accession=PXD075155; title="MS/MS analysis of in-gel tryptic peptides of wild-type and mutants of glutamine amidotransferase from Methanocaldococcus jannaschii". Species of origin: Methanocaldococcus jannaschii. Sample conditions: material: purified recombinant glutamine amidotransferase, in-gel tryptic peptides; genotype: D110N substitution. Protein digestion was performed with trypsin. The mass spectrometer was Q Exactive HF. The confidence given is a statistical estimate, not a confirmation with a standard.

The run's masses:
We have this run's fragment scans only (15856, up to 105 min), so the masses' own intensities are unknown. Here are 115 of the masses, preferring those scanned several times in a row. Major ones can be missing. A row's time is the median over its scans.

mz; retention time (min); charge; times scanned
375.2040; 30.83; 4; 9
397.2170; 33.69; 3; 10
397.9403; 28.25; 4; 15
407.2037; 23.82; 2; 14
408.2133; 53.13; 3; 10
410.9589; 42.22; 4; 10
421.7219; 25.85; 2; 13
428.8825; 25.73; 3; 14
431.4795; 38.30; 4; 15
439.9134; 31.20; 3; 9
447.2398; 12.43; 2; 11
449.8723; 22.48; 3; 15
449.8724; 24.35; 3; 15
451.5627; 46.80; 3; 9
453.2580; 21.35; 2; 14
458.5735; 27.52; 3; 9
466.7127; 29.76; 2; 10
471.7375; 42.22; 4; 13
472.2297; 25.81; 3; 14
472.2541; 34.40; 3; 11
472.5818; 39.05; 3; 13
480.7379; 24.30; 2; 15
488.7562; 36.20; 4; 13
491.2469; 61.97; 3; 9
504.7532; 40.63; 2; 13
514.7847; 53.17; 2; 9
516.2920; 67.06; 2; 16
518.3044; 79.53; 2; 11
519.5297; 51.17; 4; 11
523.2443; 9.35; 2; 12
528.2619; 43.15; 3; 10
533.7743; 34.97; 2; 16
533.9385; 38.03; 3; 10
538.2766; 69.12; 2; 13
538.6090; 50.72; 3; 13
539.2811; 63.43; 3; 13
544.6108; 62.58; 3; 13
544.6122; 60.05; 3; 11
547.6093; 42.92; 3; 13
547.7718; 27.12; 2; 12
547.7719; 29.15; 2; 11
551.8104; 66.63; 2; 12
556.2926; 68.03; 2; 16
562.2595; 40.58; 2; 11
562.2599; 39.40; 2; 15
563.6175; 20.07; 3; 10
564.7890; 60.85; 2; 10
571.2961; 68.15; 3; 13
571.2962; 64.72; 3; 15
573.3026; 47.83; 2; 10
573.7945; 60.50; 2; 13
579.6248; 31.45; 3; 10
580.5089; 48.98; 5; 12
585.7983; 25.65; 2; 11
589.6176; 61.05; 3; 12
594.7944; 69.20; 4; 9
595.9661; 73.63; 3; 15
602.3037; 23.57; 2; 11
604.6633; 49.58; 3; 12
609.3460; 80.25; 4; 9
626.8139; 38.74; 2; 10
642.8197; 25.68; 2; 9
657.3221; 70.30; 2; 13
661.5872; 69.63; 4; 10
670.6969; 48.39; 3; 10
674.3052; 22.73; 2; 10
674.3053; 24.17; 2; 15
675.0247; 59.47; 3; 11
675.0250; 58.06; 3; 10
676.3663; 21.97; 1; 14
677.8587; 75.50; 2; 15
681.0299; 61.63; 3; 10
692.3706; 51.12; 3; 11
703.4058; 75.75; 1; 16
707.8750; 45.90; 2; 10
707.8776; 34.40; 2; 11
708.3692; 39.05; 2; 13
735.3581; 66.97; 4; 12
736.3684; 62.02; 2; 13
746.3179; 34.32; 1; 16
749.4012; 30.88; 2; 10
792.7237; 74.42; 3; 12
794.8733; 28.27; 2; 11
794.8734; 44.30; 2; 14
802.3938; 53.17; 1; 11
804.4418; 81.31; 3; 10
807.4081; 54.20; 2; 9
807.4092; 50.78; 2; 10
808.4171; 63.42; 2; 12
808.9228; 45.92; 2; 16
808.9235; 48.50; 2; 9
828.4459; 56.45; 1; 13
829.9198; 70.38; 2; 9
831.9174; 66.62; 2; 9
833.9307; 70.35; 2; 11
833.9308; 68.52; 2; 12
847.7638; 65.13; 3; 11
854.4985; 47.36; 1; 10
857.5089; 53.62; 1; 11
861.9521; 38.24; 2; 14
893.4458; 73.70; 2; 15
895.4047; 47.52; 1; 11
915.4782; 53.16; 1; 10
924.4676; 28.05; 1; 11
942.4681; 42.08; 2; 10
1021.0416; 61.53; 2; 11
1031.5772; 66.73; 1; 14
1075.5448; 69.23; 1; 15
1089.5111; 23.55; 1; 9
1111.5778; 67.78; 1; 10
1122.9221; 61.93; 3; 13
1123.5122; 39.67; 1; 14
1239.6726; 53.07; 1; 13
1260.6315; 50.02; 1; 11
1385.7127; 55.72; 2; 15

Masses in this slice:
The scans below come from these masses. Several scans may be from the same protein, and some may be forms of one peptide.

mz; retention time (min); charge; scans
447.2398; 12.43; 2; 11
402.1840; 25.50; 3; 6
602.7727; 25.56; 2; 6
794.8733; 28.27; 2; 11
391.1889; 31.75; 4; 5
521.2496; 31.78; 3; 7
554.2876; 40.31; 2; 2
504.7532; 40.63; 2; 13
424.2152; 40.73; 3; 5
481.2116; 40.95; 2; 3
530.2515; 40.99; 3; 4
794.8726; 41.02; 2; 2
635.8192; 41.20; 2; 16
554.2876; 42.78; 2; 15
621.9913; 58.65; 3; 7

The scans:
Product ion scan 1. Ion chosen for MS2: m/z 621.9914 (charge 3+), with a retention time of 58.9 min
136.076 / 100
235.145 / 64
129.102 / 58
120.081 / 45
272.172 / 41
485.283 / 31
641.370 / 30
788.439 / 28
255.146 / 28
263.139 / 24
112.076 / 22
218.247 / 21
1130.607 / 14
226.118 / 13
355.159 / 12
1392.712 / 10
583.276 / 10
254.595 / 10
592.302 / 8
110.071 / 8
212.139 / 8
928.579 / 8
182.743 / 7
Top candidate: VYVDKENDLFK[Formyl]NVPR - weak
Protein: GMP synthase [glutamine-hydrolyzing] subunit A (guaAA, Q58970), if the peptide is right
Ion assignments: 120.081: imm F, 136.076: imm Y, 235.145: a2, 255.146: y2-NH3, 263.139: b2, 272.172: y2, 485.283: y4, 641.370: y5, 788.439: y6, 1130.607: y9

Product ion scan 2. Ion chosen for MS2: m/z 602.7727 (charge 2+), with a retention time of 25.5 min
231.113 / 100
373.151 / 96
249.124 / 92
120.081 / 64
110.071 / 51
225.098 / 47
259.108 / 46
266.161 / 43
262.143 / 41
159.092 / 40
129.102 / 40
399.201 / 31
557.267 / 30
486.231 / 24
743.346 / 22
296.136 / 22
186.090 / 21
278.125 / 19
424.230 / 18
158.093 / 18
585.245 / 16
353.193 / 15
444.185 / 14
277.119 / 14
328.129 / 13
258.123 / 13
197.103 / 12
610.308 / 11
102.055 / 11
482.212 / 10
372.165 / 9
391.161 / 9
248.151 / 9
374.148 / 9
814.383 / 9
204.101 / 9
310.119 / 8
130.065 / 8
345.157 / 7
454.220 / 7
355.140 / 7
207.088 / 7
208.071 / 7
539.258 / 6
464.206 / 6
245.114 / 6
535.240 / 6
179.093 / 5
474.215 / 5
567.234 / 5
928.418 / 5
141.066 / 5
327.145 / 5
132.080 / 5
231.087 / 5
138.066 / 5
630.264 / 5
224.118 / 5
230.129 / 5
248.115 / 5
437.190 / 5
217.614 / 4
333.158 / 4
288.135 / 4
Top candidate: EFNAWASHKD - very strong
Protein: GMP synthase [glutamine-hydrolyzing] subunit A (guaAA, Q58970)
Ion assignments: 102.055: a1, 110.071: imm H, 120.081: imm F, 159.092: imm W, 197.103: int(SH-CO), 207.088: int(SH-H2O), 225.098: int(SH), 230.129: int(AW-CO), 245.114: y2-NH3, 249.124: a2, 258.123: int(AW), 259.108: b2-H2O, 262.143: y2, 266.161: int(HK), 277.119: b2, 278.125: int(ASH-H2O), 296.136: int(ASH), 327.145: int(WAS-H2O), 333.158: int(FNA), 345.157: int(WAS), 353.193: int(SHK), 372.165: int(NAW), 373.151: b3-H2O, 391.161: b3, 399.201: y3, 424.230: int(ASHK), 444.185: b4-H2O, 482.212: int(WASH), 486.231: y4, 539.258: y5-H2O, 557.267: y5, 630.264: b5-H2O, 743.346: y6, 814.383: y7, 928.418: y8

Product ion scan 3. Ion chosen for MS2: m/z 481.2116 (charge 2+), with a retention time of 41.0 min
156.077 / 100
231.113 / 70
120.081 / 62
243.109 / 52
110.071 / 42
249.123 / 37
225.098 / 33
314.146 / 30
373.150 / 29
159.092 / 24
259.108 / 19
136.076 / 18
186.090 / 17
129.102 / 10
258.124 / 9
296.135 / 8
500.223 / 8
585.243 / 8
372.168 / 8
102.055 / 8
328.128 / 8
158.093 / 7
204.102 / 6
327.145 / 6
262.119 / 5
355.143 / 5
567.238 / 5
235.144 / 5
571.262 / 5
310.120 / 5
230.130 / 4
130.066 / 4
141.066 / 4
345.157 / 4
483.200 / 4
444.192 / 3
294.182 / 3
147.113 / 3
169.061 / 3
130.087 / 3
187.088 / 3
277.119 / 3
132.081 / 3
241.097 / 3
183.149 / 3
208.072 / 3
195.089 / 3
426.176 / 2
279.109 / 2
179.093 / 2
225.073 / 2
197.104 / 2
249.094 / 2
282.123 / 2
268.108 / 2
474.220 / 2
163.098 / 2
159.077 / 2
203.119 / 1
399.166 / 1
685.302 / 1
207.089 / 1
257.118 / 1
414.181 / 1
Relative to scan 2, the neutral mass is about 243.12 Da lighter. Shared peaks include that scan's b2. Moved by the same mass: scan 2's y3 to 156.077 (y1 here), y4 to 243.109 (y2 here), y5 to 314.146 (y3 here), y6 to 500.223 (y4 here), y7 to 571.262 (y5 here).
Top candidate: EFNAWASH - very strong
Protein: GMP synthase [glutamine-hydrolyzing] subunit A (guaAA, Q58970)
Ion assignments: 102.055: a1, 110.071: imm H, 120.081: imm F, 141.066: int(AS-H2O), 156.077: y1, 159.077: int(AS), 159.092: imm W, 225.098: y2-H2O, 230.130: int(AW-CO), 243.109: y2, 249.123: a2, 258.124: int(AW), 259.108: b2-H2O, 262.119: int(FN), 277.119: b2, 296.135: y3-H2O, 314.146: y3, 327.145: int(WAS-H2O), 345.157: int(WAS), 372.168: int(NAW), 373.150: b3-H2O, 444.192: b4-H2O, 500.223: y4, 571.262: y5, 685.302: y6

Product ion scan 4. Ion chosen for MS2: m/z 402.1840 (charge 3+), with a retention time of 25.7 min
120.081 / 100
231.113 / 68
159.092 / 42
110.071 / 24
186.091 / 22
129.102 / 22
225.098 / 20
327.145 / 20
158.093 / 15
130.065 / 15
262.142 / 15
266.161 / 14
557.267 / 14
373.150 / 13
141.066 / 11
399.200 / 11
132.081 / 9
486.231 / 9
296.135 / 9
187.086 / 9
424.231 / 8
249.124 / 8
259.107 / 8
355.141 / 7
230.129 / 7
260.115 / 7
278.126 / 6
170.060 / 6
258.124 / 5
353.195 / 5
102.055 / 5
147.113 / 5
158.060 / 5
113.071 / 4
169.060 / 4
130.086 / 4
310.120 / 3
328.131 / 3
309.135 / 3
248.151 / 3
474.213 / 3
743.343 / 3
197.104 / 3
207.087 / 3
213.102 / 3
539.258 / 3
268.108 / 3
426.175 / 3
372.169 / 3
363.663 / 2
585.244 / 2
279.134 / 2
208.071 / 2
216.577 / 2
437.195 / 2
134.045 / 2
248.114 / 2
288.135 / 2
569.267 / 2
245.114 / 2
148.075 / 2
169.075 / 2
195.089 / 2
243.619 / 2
Same neutral mass as scan 2, at another charge and at about the same time. Shared peaks include that scan's y2, y3, y4, y5 and y6.
Top candidate: EFNAWASHKD - very strong
Protein: GMP synthase [glutamine-hydrolyzing] subunit A (guaAA, Q58970)
Ion assignments: 102.055: a1, 110.071: imm H, 120.081: imm F, 134.045: y1, 159.092: imm W, 197.104: int(SH-CO), 207.087: int(SH-H2O), 225.098: int(SH), 230.129: int(AW-CO), 243.619: y4^2, 245.114: y2-NH3, 249.124: a2, 258.124: int(AW), 259.107: b2-H2O, 262.142: y2, 266.161: int(HK), 278.126: int(ASH-H2O), 279.134: y5^2, 296.135: int(ASH), 353.195: int(SHK), 363.663: y6-NH3^2, 372.169: int(NAW), 373.150: b3-H2O, 399.200: y3, 424.231: int(ASHK), 486.231: y4, 539.258: y5-H2O, 557.267: y5, 743.343: y6

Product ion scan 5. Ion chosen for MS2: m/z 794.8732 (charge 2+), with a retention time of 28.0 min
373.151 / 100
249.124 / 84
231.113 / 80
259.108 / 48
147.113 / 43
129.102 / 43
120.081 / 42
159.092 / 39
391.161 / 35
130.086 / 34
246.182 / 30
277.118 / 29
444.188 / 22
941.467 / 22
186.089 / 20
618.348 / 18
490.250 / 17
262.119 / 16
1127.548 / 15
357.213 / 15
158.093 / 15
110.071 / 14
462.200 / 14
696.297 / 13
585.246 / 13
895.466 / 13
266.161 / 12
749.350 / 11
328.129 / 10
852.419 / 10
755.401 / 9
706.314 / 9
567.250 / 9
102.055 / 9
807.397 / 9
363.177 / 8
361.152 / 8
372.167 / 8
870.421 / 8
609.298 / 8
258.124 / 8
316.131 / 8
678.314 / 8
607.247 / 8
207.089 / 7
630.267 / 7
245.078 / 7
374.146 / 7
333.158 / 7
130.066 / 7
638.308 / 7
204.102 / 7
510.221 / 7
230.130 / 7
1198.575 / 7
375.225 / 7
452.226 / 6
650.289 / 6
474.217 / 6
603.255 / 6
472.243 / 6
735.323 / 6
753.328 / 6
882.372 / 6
Against scan 2, this peptide measures about 384.20 Da heavier. The peaks in common include that scan's b2 and b3. Shifted by that mass: scan 2's y4 to 870.421 (y7 here), y5 to 941.467 (y8 here), y6 to 1127.548 (y9 here), y7 to 1198.575 (y10 here).
Top candidate: EFNAWAS[Formyl]HKDEVK - strong
Protein: GMP synthase [glutamine-hydrolyzing] subunit A (guaAA, Q58970)
Ion assignments: 102.055: a1, 110.071: imm H, 120.081: imm F, 129.102: y1-H2O, 130.086: y1-NH3, 147.113: y1, 158.093: int(NA-CO), 159.092: imm W, 186.089: int(NA), 230.130: int(AW-CO), 245.078: int(DE), 246.182: y2, 249.124: a2, 258.124: int(AW), 259.108: b2-H2O, 262.119: int(FN), 266.161: int(HK), 277.118: b2, 333.158: int(FNA), 357.213: y3-H2O, 372.167: int(NAW), 373.151: b3-H2O, 375.225: y3, 391.161: b3, 444.188: b4-H2O, 452.226: int(AS[Formyl]HK), 462.200: b4, 472.243: y4-H2O, 490.250: y4, 618.348: y5, 630.267: b5-H2O, 755.401: y6, 852.419: y7-H2O, 870.421: y7, 941.467: y8, 1127.548: y9, 1198.575: y10

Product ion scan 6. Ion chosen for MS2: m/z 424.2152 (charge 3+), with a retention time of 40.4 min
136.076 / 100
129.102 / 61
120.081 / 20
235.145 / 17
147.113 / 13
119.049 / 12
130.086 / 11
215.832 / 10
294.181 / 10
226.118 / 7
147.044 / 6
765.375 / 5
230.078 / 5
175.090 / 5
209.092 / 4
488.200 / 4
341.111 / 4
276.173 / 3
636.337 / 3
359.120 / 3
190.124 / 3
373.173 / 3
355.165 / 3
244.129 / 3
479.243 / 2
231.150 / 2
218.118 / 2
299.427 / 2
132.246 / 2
Top candidate: YVDKENDLFK - strong
Protein: GMP synthase [glutamine-hydrolyzing] subunit A (guaAA, Q58970)
Ion assignments: 120.081: imm F, 129.102: y1-H2O, 130.086: y1-NH3, 136.076: imm Y, 147.113: y1, 230.078: int(ND), 235.145: a2, 244.129: int(DK), 294.181: y2, 341.111: int(END-H2O), 359.120: int(END), 373.173: int(DKE), 636.337: y5, 765.375: y6

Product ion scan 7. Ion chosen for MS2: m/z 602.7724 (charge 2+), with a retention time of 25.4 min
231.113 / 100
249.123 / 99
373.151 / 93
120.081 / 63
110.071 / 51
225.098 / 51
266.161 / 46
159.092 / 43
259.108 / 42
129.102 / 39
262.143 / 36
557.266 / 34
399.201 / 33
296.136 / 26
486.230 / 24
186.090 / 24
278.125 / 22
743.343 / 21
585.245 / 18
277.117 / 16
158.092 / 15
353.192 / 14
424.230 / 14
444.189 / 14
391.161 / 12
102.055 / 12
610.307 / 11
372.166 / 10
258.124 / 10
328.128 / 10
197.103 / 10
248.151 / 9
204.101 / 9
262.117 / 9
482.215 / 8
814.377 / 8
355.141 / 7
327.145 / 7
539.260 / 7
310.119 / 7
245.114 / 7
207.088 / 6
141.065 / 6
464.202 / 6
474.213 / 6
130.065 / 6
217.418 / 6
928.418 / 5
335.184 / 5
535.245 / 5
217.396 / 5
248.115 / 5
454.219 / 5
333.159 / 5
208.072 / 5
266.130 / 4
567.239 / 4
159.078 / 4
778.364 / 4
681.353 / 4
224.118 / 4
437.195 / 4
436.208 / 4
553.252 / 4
The same neutral mass as scan 4, in a different charge state and at about the same time. Recurring here: scan 4's y2, y3, y4, y5 and y6.
Top candidate: EFNAWASHKD - very strong
Protein: GMP synthase [glutamine-hydrolyzing] subunit A (guaAA, Q58970)
Ion assignments: 102.055: a1, 110.071: imm H, 120.081: imm F, 159.092: imm W, 197.103: int(SH-CO), 207.088: int(SH-H2O), 225.098: int(SH), 245.114: y2-NH3, 249.123: a2, 258.124: int(AW), 259.108: b2-H2O, 262.117: int(FN), 262.143: y2, 266.161: int(HK), 277.117: b2, 278.125: int(ASH-H2O), 296.136: int(ASH), 335.184: int(SHK-H2O), 353.192: int(SHK), 372.166: int(NAW), 373.151: b3-H2O, 391.161: b3, 399.201: y3, 424.230: int(ASHK), 444.189: b4-H2O, 482.215: int(WASH), 486.230: y4, 539.260: y5-H2O, 557.266: y5, 743.343: y6, 814.377: y7, 928.418: y8

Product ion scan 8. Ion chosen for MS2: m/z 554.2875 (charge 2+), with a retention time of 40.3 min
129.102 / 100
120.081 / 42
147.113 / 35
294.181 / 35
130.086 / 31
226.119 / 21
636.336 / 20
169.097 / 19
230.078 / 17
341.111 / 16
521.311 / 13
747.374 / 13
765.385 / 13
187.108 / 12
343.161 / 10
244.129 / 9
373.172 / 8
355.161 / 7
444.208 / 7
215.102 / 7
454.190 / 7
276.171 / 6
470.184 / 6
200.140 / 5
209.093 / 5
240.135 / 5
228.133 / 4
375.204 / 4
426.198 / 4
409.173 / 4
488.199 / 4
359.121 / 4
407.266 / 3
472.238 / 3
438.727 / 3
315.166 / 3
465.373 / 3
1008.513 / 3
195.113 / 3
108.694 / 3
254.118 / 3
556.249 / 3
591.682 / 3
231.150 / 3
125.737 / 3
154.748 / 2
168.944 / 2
Against scan 6, this peptide measures about 163.06 Da lighter. The peaks in common include scan 6's y1, y2, y5 and y6.
Top candidate: VDKENDLFK - very strong
Protein: GMP synthase [glutamine-hydrolyzing] subunit A (guaAA, Q58970)
Ion assignments: 120.081: imm F, 129.102: y1-H2O, 130.086: y1-NH3, 147.113: y1, 187.108: a2, 215.102: b2, 230.078: int(ND), 244.129: int(DK), 276.171: y2-H2O, 294.181: y2, 341.111: int(END-H2O), 343.161: int(NDL), 355.161: int(DKE-H2O), 359.121: int(END), 373.172: int(DKE), 407.266: y3, 438.727: y7-NH3^2, 472.238: b4, 636.336: y5, 747.374: y6-H2O, 765.385: y6, 1008.513: y8

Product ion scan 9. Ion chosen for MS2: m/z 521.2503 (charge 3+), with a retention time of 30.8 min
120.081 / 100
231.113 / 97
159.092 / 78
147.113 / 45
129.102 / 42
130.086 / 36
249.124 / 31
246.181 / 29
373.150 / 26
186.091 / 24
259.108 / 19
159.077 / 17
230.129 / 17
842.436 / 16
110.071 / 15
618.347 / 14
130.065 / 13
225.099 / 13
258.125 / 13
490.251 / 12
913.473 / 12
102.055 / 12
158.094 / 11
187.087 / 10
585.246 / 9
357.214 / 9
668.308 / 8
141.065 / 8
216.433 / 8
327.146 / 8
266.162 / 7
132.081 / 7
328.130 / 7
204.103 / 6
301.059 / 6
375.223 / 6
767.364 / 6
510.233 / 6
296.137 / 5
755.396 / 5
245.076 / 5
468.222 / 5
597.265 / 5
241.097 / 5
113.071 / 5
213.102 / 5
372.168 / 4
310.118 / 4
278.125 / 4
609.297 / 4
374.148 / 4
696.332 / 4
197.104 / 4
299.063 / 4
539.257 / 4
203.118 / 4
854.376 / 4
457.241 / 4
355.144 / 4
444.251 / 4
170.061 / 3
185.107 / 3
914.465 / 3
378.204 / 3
Top candidate: EFNAWASHKDEVK selected as M+1 - moderate; else EFN[Deamidated]AWASHKDEVK - very weak
The extra dalton could be deamidation or an isotope peak.
Protein: GMP synthase [glutamine-hydrolyzing] subunit A (guaAA, Q58970)
Ion assignments, taking the likeliest candidate: 102.055: a1, 110.071: imm H, 120.081: imm F, 129.102: y1-H2O, 130.086: y1-NH3, 141.065: int(AS-H2O), 147.113: y1, 159.077: int(AS), 159.092: imm W, 197.104: int(SH-CO), 225.099: int(SH), 230.129: int(AW-CO), 245.076: int(DE), 246.181: y2, 249.124: a2, 258.125: int(AW), 259.108: b2-H2O, 266.162: int(HK), 278.125: int(ASH-H2O), 296.137: int(ASH), 357.214: y3-H2O, 372.168: int(NAW), 373.150: b3-H2O, 375.223: y3, 378.204: y6^2, 457.241: y8^2, 468.222: int(SHKD), 490.251: y4, 510.233: int(HKDE), 618.347: y5, 842.436: y7, 913.473: y8

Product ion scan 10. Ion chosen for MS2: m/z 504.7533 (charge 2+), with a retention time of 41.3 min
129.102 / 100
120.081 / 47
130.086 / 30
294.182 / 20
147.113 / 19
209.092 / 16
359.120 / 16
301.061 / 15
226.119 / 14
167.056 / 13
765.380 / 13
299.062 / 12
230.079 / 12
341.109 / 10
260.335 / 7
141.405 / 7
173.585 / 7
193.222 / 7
Compared with scan 8, this peptide measures about 99.07 Da lighter. Shared peaks include scan 8's y1, y2 and y6.
Top candidate: DKENDLFK - strong
Protein: GMP synthase [glutamine-hydrolyzing] subunit A (guaAA, Q58970)
Ion assignments: 120.081: imm F, 129.102: y1-H2O, 130.086: y1-NH3, 147.113: y1, 226.119: b2-H2O, 294.182: y2, 341.109: int(END-H2O), 359.120: int(END), 765.380: y6

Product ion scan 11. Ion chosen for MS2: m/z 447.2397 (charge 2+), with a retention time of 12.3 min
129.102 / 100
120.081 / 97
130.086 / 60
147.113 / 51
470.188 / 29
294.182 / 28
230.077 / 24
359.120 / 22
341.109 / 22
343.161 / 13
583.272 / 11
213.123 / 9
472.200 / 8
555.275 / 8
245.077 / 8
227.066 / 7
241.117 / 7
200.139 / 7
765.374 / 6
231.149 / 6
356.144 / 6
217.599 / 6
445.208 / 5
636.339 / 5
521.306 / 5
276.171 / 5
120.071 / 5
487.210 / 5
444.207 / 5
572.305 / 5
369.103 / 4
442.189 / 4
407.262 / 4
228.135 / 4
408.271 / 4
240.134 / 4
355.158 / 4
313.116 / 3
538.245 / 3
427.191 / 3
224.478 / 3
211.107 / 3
Against scan 10, the neutral mass is about 115.03 Da lighter. Recurring here: that scan's y1, y2 and y6.
Top candidate: KENDLFK - very strong
Protein: GMP synthase [glutamine-hydrolyzing] subunit A (guaAA, Q58970)
Ion assignments: 120.081: imm F, 129.102: y1-H2O, 130.086: y1-NH3, 147.113: y1, 230.077: int(ND), 240.134: b2-H2O, 241.117: b2-NH3, 276.171: y2-H2O, 294.182: y2, 341.109: int(END-H2O), 343.161: int(NDL), 355.158: b3-NH3, 359.120: int(END), 407.262: y3, 470.188: b4-NH3, 472.200: int(ENDL), 487.210: b4, 583.272: b5-NH3, 636.339: y5, 765.374: y6

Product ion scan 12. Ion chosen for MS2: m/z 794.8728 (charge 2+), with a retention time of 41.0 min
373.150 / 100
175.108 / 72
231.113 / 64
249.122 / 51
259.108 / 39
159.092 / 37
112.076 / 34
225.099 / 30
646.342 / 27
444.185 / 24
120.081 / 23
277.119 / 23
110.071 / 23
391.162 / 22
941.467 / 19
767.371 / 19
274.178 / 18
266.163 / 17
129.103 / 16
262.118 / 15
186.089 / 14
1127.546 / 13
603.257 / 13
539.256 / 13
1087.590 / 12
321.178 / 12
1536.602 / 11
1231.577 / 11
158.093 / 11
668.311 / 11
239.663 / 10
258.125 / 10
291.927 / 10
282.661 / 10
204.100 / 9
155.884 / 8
Top candidate: unassigned

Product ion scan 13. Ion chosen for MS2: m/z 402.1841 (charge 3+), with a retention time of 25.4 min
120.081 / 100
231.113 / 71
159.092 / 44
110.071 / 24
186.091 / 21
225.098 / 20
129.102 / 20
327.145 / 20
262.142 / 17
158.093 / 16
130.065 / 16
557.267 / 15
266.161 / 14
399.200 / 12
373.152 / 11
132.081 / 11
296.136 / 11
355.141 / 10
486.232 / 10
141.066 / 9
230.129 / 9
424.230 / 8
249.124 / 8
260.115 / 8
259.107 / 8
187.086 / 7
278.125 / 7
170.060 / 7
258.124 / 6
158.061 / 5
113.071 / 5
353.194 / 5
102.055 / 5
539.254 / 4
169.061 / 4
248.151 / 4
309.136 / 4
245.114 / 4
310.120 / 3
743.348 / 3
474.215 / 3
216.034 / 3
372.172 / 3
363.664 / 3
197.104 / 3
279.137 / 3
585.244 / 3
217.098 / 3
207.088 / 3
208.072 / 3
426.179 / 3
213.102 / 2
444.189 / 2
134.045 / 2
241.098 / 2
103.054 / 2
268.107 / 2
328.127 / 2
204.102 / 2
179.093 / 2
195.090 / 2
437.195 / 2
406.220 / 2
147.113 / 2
The same neutral mass as scan 7, in a different charge state and at about the same time. The peaks in common include that scan's y2, y3, y4, y5 and y6.
Top candidate: EFNAWASHKD - very strong
Protein: GMP synthase [glutamine-hydrolyzing] subunit A (guaAA, Q58970)
Ion assignments: 102.055: a1, 110.071: imm H, 120.081: imm F, 134.045: y1, 159.092: imm W, 197.104: int(SH-CO), 207.088: int(SH-H2O), 225.098: int(SH), 230.129: int(AW-CO), 245.114: y2-NH3, 249.124: a2, 258.124: int(AW), 259.107: b2-H2O, 262.142: y2, 266.161: int(HK), 278.125: int(ASH-H2O), 279.137: y5^2, 296.136: int(ASH), 353.194: int(SHK), 363.664: y6-NH3^2, 372.172: y6^2, 373.152: b3-H2O, 399.200: y3, 424.230: int(ASHK), 444.189: b4-H2O, 486.232: y4, 539.254: y5-H2O, 557.267: y5, 743.348: y6

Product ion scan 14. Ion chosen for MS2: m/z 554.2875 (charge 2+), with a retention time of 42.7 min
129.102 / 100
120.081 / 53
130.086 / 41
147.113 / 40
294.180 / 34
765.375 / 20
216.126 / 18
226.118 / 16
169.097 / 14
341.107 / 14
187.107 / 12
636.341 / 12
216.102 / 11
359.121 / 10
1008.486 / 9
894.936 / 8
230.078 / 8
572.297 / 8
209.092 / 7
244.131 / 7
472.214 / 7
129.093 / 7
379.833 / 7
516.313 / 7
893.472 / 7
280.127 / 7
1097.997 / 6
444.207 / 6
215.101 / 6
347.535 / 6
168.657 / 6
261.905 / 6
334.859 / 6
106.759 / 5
Same precursor as scan 8, but 2 min later. Shared peaks include that scan's b2, y1, y2, y5 and y6.
Top candidate: VDKENDLFK - very strong
Protein: GMP synthase [glutamine-hydrolyzing] subunit A (guaAA, Q58970)
Ion assignments: 120.081: imm F, 129.102: y1-H2O, 130.086: y1-NH3, 147.113: y1, 187.107: a2, 215.101: b2, 230.078: int(ND), 294.180: y2, 341.107: int(END-H2O), 359.121: int(END), 636.341: y5, 765.375: y6, 893.472: y7, 1008.486: y8

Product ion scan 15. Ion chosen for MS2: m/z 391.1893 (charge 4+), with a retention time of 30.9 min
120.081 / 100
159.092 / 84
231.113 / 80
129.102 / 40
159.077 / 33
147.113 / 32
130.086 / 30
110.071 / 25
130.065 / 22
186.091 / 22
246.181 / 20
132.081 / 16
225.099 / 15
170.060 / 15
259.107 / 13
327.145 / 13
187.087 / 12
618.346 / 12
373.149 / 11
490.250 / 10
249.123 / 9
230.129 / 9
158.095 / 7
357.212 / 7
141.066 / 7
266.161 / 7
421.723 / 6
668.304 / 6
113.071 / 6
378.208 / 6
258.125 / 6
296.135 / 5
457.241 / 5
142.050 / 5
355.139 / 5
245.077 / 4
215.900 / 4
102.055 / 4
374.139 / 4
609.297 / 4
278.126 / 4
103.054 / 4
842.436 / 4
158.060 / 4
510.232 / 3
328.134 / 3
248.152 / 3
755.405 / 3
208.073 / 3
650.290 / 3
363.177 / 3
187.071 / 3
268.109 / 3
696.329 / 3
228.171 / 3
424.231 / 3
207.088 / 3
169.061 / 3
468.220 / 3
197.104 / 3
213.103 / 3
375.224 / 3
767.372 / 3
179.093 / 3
Top candidate: EFN[Deamidated]AWASHKDEVK - weak; else EFNAWASHKDEVK selected as M+1 - weak
The extra dalton could be deamidation or an isotope peak.
Protein: GMP synthase [glutamine-hydrolyzing] subunit A (guaAA, Q58970)
Ion assignments, taking the likeliest candidate: 102.055: a1, 110.071: imm H, 120.081: imm F, 129.102: y1-H2O, 130.086: y1-NH3, 141.066: int(AS-H2O), 147.113: y1, 159.077: int(AS), 159.092: imm W, 187.071: int(N[Deamidated]A), 197.104: int(SH-CO), 207.088: int(SH-H2O), 225.099: int(SH), 228.171: y2-H2O, 230.129: int(AW-CO), 245.077: int(DE), 246.181: y2, 249.123: a2, 258.125: int(AW), 259.107: b2-H2O, 266.161: int(HK), 278.126: int(ASH-H2O), 296.135: int(ASH), 357.212: y3-H2O, 373.149: int(N[Deamidated]AW), 374.139: b3-H2O, 375.224: y3, 378.208: y6^2, 421.723: y7^2, 424.231: int(ASHK), 457.241: y8^2, 468.220: int(SHKD), 490.250: y4, 510.232: int(HKDE), 618.346: y5, 755.405: y6, 842.436: y7

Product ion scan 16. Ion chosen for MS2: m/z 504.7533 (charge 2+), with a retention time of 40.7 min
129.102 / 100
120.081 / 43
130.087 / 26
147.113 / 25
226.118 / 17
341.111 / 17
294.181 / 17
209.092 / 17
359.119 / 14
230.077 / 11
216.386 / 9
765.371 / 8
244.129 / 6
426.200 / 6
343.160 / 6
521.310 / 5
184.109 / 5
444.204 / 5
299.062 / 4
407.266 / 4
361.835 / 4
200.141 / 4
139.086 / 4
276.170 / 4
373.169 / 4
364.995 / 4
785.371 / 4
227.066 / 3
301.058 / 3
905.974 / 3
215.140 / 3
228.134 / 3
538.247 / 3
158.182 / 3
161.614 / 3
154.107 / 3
Same precursor as scan 10. The peaks in common include scan 10's y1, y2 and y6.
Top candidate: DKENDLFK - very strong
Protein: GMP synthase [glutamine-hydrolyzing] subunit A (guaAA, Q58970)
Ion assignments: 120.081: imm F, 129.102: y1-H2O, 130.087: y1-NH3, 147.113: y1, 226.118: b2-H2O, 244.129: b2, 276.170: y2-H2O, 294.181: y2, 341.111: int(END-H2O), 343.160: int(NDL), 359.119: int(END), 373.169: b3, 407.266: y3, 765.371: y6

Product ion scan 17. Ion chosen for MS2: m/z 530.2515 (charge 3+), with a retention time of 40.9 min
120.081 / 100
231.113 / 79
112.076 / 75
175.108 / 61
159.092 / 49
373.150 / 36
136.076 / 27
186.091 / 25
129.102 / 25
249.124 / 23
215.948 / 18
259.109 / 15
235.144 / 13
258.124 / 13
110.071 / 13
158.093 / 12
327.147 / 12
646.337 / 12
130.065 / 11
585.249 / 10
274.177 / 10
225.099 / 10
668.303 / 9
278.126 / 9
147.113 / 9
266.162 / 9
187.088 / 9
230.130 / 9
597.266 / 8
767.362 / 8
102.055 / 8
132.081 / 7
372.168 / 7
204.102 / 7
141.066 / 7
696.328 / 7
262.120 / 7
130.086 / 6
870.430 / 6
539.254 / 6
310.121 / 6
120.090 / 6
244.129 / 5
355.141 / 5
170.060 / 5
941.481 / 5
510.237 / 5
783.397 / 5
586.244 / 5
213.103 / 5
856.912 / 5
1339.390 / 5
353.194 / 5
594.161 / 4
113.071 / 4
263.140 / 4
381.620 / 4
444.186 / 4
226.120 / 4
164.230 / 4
Top candidate: EFNAWASHK[Formyl]DEVK - very weak
Protein: GMP synthase [glutamine-hydrolyzing] subunit A (guaAA, Q58970), if the peptide is right
Ion assignments: 102.055: a1, 110.071: imm H, 120.081: imm F, 129.102: y1-H2O, 130.086: y1-NH3, 147.113: y1, 159.092: imm W, 249.124: a2, 259.109: b2-H2O, 372.168: int(NAW), 373.150: b3-H2O, 444.186: b4-H2O, 646.337: y5, 783.397: y6, 870.430: y7

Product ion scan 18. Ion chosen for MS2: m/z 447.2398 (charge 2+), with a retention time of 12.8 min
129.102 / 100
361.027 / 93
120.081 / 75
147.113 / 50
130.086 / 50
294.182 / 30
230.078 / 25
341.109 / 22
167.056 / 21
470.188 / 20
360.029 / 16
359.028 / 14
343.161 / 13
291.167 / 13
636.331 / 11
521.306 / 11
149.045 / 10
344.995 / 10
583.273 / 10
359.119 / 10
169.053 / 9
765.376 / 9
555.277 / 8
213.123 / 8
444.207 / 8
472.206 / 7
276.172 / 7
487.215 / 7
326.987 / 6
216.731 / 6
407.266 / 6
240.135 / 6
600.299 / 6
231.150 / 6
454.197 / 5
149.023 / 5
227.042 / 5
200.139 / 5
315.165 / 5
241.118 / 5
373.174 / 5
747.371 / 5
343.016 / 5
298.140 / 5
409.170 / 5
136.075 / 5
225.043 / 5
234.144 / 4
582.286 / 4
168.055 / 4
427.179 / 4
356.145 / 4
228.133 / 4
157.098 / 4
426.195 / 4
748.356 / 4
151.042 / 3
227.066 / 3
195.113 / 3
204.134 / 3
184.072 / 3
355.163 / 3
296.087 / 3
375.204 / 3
The same precursor as scan 11 and at about the same time. Recurring here: scan 11's b4, y1, y2, y3, y5 and y6.
Top candidate: KENDLFK - strong
Protein: GMP synthase [glutamine-hydrolyzing] subunit A (guaAA, Q58970)
Ion assignments: 120.081: imm F, 129.102: y1-H2O, 130.086: y1-NH3, 147.113: y1, 240.135: b2-H2O, 241.118: b2-NH3, 276.172: y2-H2O, 294.182: y2, 341.109: int(END-H2O), 343.161: int(NDL), 355.163: b3-NH3, 359.119: int(END), 407.266: y3, 470.188: b4-NH3, 472.206: int(ENDL), 487.215: b4, 582.286: b5-H2O, 583.273: b5-NH3, 600.299: b5, 636.331: y5, 747.371: b6, 748.356: y6-NH3, 765.376: y6

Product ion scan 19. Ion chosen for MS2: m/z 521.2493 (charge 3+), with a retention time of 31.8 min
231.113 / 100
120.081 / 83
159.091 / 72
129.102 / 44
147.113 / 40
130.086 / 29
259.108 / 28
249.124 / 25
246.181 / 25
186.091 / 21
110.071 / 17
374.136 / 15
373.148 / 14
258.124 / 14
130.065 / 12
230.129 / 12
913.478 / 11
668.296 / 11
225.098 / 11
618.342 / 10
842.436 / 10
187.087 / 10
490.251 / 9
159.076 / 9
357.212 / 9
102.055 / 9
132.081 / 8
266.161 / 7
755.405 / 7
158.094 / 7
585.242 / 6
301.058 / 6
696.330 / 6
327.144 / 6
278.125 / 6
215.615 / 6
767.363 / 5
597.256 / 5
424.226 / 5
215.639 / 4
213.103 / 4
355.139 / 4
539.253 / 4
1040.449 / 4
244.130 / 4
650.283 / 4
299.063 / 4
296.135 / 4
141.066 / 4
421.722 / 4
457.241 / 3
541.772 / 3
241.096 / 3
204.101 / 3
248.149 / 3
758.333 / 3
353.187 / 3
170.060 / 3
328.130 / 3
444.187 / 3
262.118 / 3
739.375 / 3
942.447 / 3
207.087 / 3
Top candidate: EFNAWASHKDEVK selected as M+1 - weak; else EFN[Deamidated]AWASHKDEVK - very weak
The extra dalton could be deamidation or an isotope peak.
Protein: GMP synthase [glutamine-hydrolyzing] subunit A (guaAA, Q58970)
Ion assignments, taking the likeliest candidate: 102.055: a1, 110.071: imm H, 120.081: imm F, 129.102: y1-H2O, 130.086: y1-NH3, 141.066: int(AS-H2O), 147.113: y1, 159.076: int(AS), 159.091: imm W, 207.087: int(SH-H2O), 225.098: int(SH), 230.129: int(AW-CO), 244.130: int(KD), 246.181: y2, 249.124: a2, 258.124: int(AW), 259.108: b2-H2O, 262.118: int(FN), 266.161: int(HK), 278.125: int(ASH-H2O), 296.135: int(ASH), 357.212: y3-H2O, 373.148: b3-H2O, 374.136: b3-NH3, 421.722: y7^2, 444.187: b4-H2O, 457.241: y8^2, 490.251: y4, 541.772: y9-NH3^2, 618.342: y5, 755.405: y6, 842.436: y7, 913.478: y8

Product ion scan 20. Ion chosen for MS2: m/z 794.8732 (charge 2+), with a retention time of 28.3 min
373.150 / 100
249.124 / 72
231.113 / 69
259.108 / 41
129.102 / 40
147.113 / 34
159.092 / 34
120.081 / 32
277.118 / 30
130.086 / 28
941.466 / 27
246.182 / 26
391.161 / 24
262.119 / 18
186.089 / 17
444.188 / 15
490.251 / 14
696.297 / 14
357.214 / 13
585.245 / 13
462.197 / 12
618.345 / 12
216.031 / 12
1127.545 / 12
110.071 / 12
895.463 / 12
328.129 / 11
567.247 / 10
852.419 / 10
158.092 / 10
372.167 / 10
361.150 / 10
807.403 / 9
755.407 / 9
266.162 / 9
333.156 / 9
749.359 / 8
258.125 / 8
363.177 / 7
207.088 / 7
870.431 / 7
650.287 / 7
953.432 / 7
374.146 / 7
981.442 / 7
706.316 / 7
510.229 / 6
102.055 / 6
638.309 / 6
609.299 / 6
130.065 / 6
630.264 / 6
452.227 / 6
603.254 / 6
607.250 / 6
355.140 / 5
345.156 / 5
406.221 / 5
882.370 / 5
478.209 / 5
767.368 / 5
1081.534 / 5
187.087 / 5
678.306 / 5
The same precursor as scan 5 and at about the same time. Shared peaks include scan 5's y1, y2, y4, y5, y6, y7, y8 and y9.
Top candidate: EFNAWAS[Formyl]HKDEVK - strong
Protein: GMP synthase [glutamine-hydrolyzing] subunit A (guaAA, Q58970)
Ion assignments: 102.055: a1, 110.071: imm H, 120.081: imm F, 129.102: y1-H2O, 130.086: y1-NH3, 147.113: y1, 158.092: int(NA-CO), 159.092: imm W, 186.089: int(NA), 246.182: y2, 249.124: a2, 258.125: int(AW), 259.108: b2-H2O, 262.119: int(FN), 266.162: int(HK), 277.118: b2, 333.156: int(FNA), 357.214: y3-H2O, 372.167: int(NAW), 373.150: b3-H2O, 391.161: b3, 444.188: b4-H2O, 452.227: int(AS[Formyl]HK), 462.197: b4, 490.251: y4, 510.229: int(HKDE), 618.345: y5, 630.264: b5-H2O, 755.407: y6, 852.419: y7-H2O, 870.431: y7, 941.466: y8, 1127.545: y9

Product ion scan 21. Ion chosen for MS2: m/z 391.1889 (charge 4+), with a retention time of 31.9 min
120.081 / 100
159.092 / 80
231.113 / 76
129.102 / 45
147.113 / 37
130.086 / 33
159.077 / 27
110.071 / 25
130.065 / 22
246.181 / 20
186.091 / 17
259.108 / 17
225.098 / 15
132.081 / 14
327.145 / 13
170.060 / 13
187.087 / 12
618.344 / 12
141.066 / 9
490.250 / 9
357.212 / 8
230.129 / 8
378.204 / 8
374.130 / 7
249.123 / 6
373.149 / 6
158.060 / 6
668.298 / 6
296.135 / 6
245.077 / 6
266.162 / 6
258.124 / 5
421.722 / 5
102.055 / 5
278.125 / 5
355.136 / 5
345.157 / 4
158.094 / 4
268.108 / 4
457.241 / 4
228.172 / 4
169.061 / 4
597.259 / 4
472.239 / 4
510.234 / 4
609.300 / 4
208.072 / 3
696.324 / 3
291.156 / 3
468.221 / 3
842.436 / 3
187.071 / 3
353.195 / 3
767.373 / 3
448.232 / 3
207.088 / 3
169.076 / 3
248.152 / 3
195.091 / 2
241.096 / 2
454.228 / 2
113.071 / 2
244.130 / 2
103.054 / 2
Relative to scan 5, this peptide measures about 27.01 Da lighter. Shared peaks include scan 5's y1, y2, y4 and y5.
Top candidate: EFN[Deamidated]AWASHKDEVK - moderate; else EFNAWASHKDEVK selected as M+1 - very weak
The extra dalton could be deamidation or an isotope peak.
Protein: GMP synthase [glutamine-hydrolyzing] subunit A (guaAA, Q58970)
Ion assignments, taking the likeliest candidate: 102.055: a1, 110.071: imm H, 120.081: imm F, 129.102: y1-H2O, 130.086: y1-NH3, 141.066: int(AS-H2O), 147.113: y1, 159.077: int(AS), 159.092: imm W, 187.071: int(N[Deamidated]A), 207.088: int(SH-H2O), 225.098: int(SH), 228.172: y2-H2O, 230.129: int(AW-CO), 244.130: int(KD), 245.077: int(DE), 246.181: y2, 249.123: a2, 258.124: int(AW), 259.108: b2-H2O, 266.162: int(HK), 278.125: int(ASH-H2O), 296.135: int(ASH), 327.145: int(WAS-H2O), 345.157: int(WAS), 353.195: int(SHK), 357.212: y3-H2O, 373.149: int(N[Deamidated]AW), 374.130: b3-H2O, 378.204: y6^2, 421.722: y7^2, 448.232: y8-H2O^2, 457.241: y8^2, 468.221: int(SHKD), 472.239: y4-H2O, 490.250: y4, 510.234: int(HKDE), 618.344: y5, 842.436: y7

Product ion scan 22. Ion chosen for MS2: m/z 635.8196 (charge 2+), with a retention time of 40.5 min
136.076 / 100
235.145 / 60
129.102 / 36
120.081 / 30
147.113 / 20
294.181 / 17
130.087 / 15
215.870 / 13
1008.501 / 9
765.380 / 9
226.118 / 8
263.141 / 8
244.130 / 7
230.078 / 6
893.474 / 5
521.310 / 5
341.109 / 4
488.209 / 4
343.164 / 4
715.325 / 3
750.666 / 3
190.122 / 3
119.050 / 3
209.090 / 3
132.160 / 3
The same neutral mass as scan 6, in a different charge state and at about the same time. The peaks in common include scan 6's y1, y2 and y6.
Top candidate: YVDKENDLFK - very strong
Protein: GMP synthase [glutamine-hydrolyzing] subunit A (guaAA, Q58970)
Ion assignments: 120.081: imm F, 129.102: y1-H2O, 130.087: y1-NH3, 136.076: imm Y, 147.113: y1, 230.078: int(ND), 235.145: a2, 244.130: int(DK), 263.141: b2, 294.181: y2, 343.164: int(NDL), 765.380: y6, 893.474: y7, 1008.501: y8

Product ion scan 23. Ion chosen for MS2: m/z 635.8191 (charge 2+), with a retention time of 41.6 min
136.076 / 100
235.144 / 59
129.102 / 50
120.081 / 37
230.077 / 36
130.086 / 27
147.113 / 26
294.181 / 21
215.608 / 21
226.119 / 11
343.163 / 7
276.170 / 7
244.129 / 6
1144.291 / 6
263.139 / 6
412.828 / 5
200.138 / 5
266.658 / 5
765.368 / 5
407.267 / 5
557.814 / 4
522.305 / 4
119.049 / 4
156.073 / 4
The same neutral mass as scan 6, in a different charge state. Recurring here: scan 6's y1, y2 and y6.
Top candidate: YVDKENDLFK - very strong
Protein: GMP synthase [glutamine-hydrolyzing] subunit A (guaAA, Q58970)
Ion assignments: 120.081: imm F, 129.102: y1-H2O, 130.086: y1-NH3, 136.076: imm Y, 147.113: y1, 230.077: int(ND), 235.144: a2, 244.129: int(DK), 263.139: b2, 276.170: y2-H2O, 294.181: y2, 343.163: int(NDL), 407.267: y3, 765.368: y6

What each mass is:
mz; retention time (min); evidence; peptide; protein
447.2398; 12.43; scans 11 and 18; KENDLFK; guaAA
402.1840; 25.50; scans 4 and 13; EFNAWASHKD; guaAA
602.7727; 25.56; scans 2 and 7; EFNAWASHKD; guaAA
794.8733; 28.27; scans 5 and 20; EFNAWAS[Formyl]HKDEVK; guaAA
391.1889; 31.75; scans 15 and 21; EFN[Deamidated]AWASHKDEVK (uncertain); guaAA
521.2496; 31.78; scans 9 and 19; EFNAWASHKDEVK selected as M+1 (uncertain); guaAA
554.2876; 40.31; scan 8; VDKENDLFK; guaAA
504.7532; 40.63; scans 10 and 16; DKENDLFK; guaAA
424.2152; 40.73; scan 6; YVDKENDLFK; guaAA
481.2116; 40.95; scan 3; EFNAWASH; guaAA
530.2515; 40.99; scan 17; EFNAWASHK[Formyl]DEVK (only a guess); guaAA, if the peptide is right
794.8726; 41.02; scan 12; unknown; -
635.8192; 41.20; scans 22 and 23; YVDKENDLFK; guaAA
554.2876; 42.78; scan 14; VDKENDLFK; guaAA
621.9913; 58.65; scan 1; VYVDKENDLFK[Formyl]NVPR (only a guess); guaAA, if the peptide is right

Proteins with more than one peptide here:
- Scans 2, 3, 4, 5, 6, 7, 8, 9, 10, 11, 13, 14, 15, 16, 18, 19, 20, 21, 22 and 23: 7 peptides of GMP synthase [glutamine-hydrolyzing] subunit A (guaAA, Q58970). These scans cover residues 104-113 and 118-130 of its 188 residues. Scans 1 and 17 may belong here too.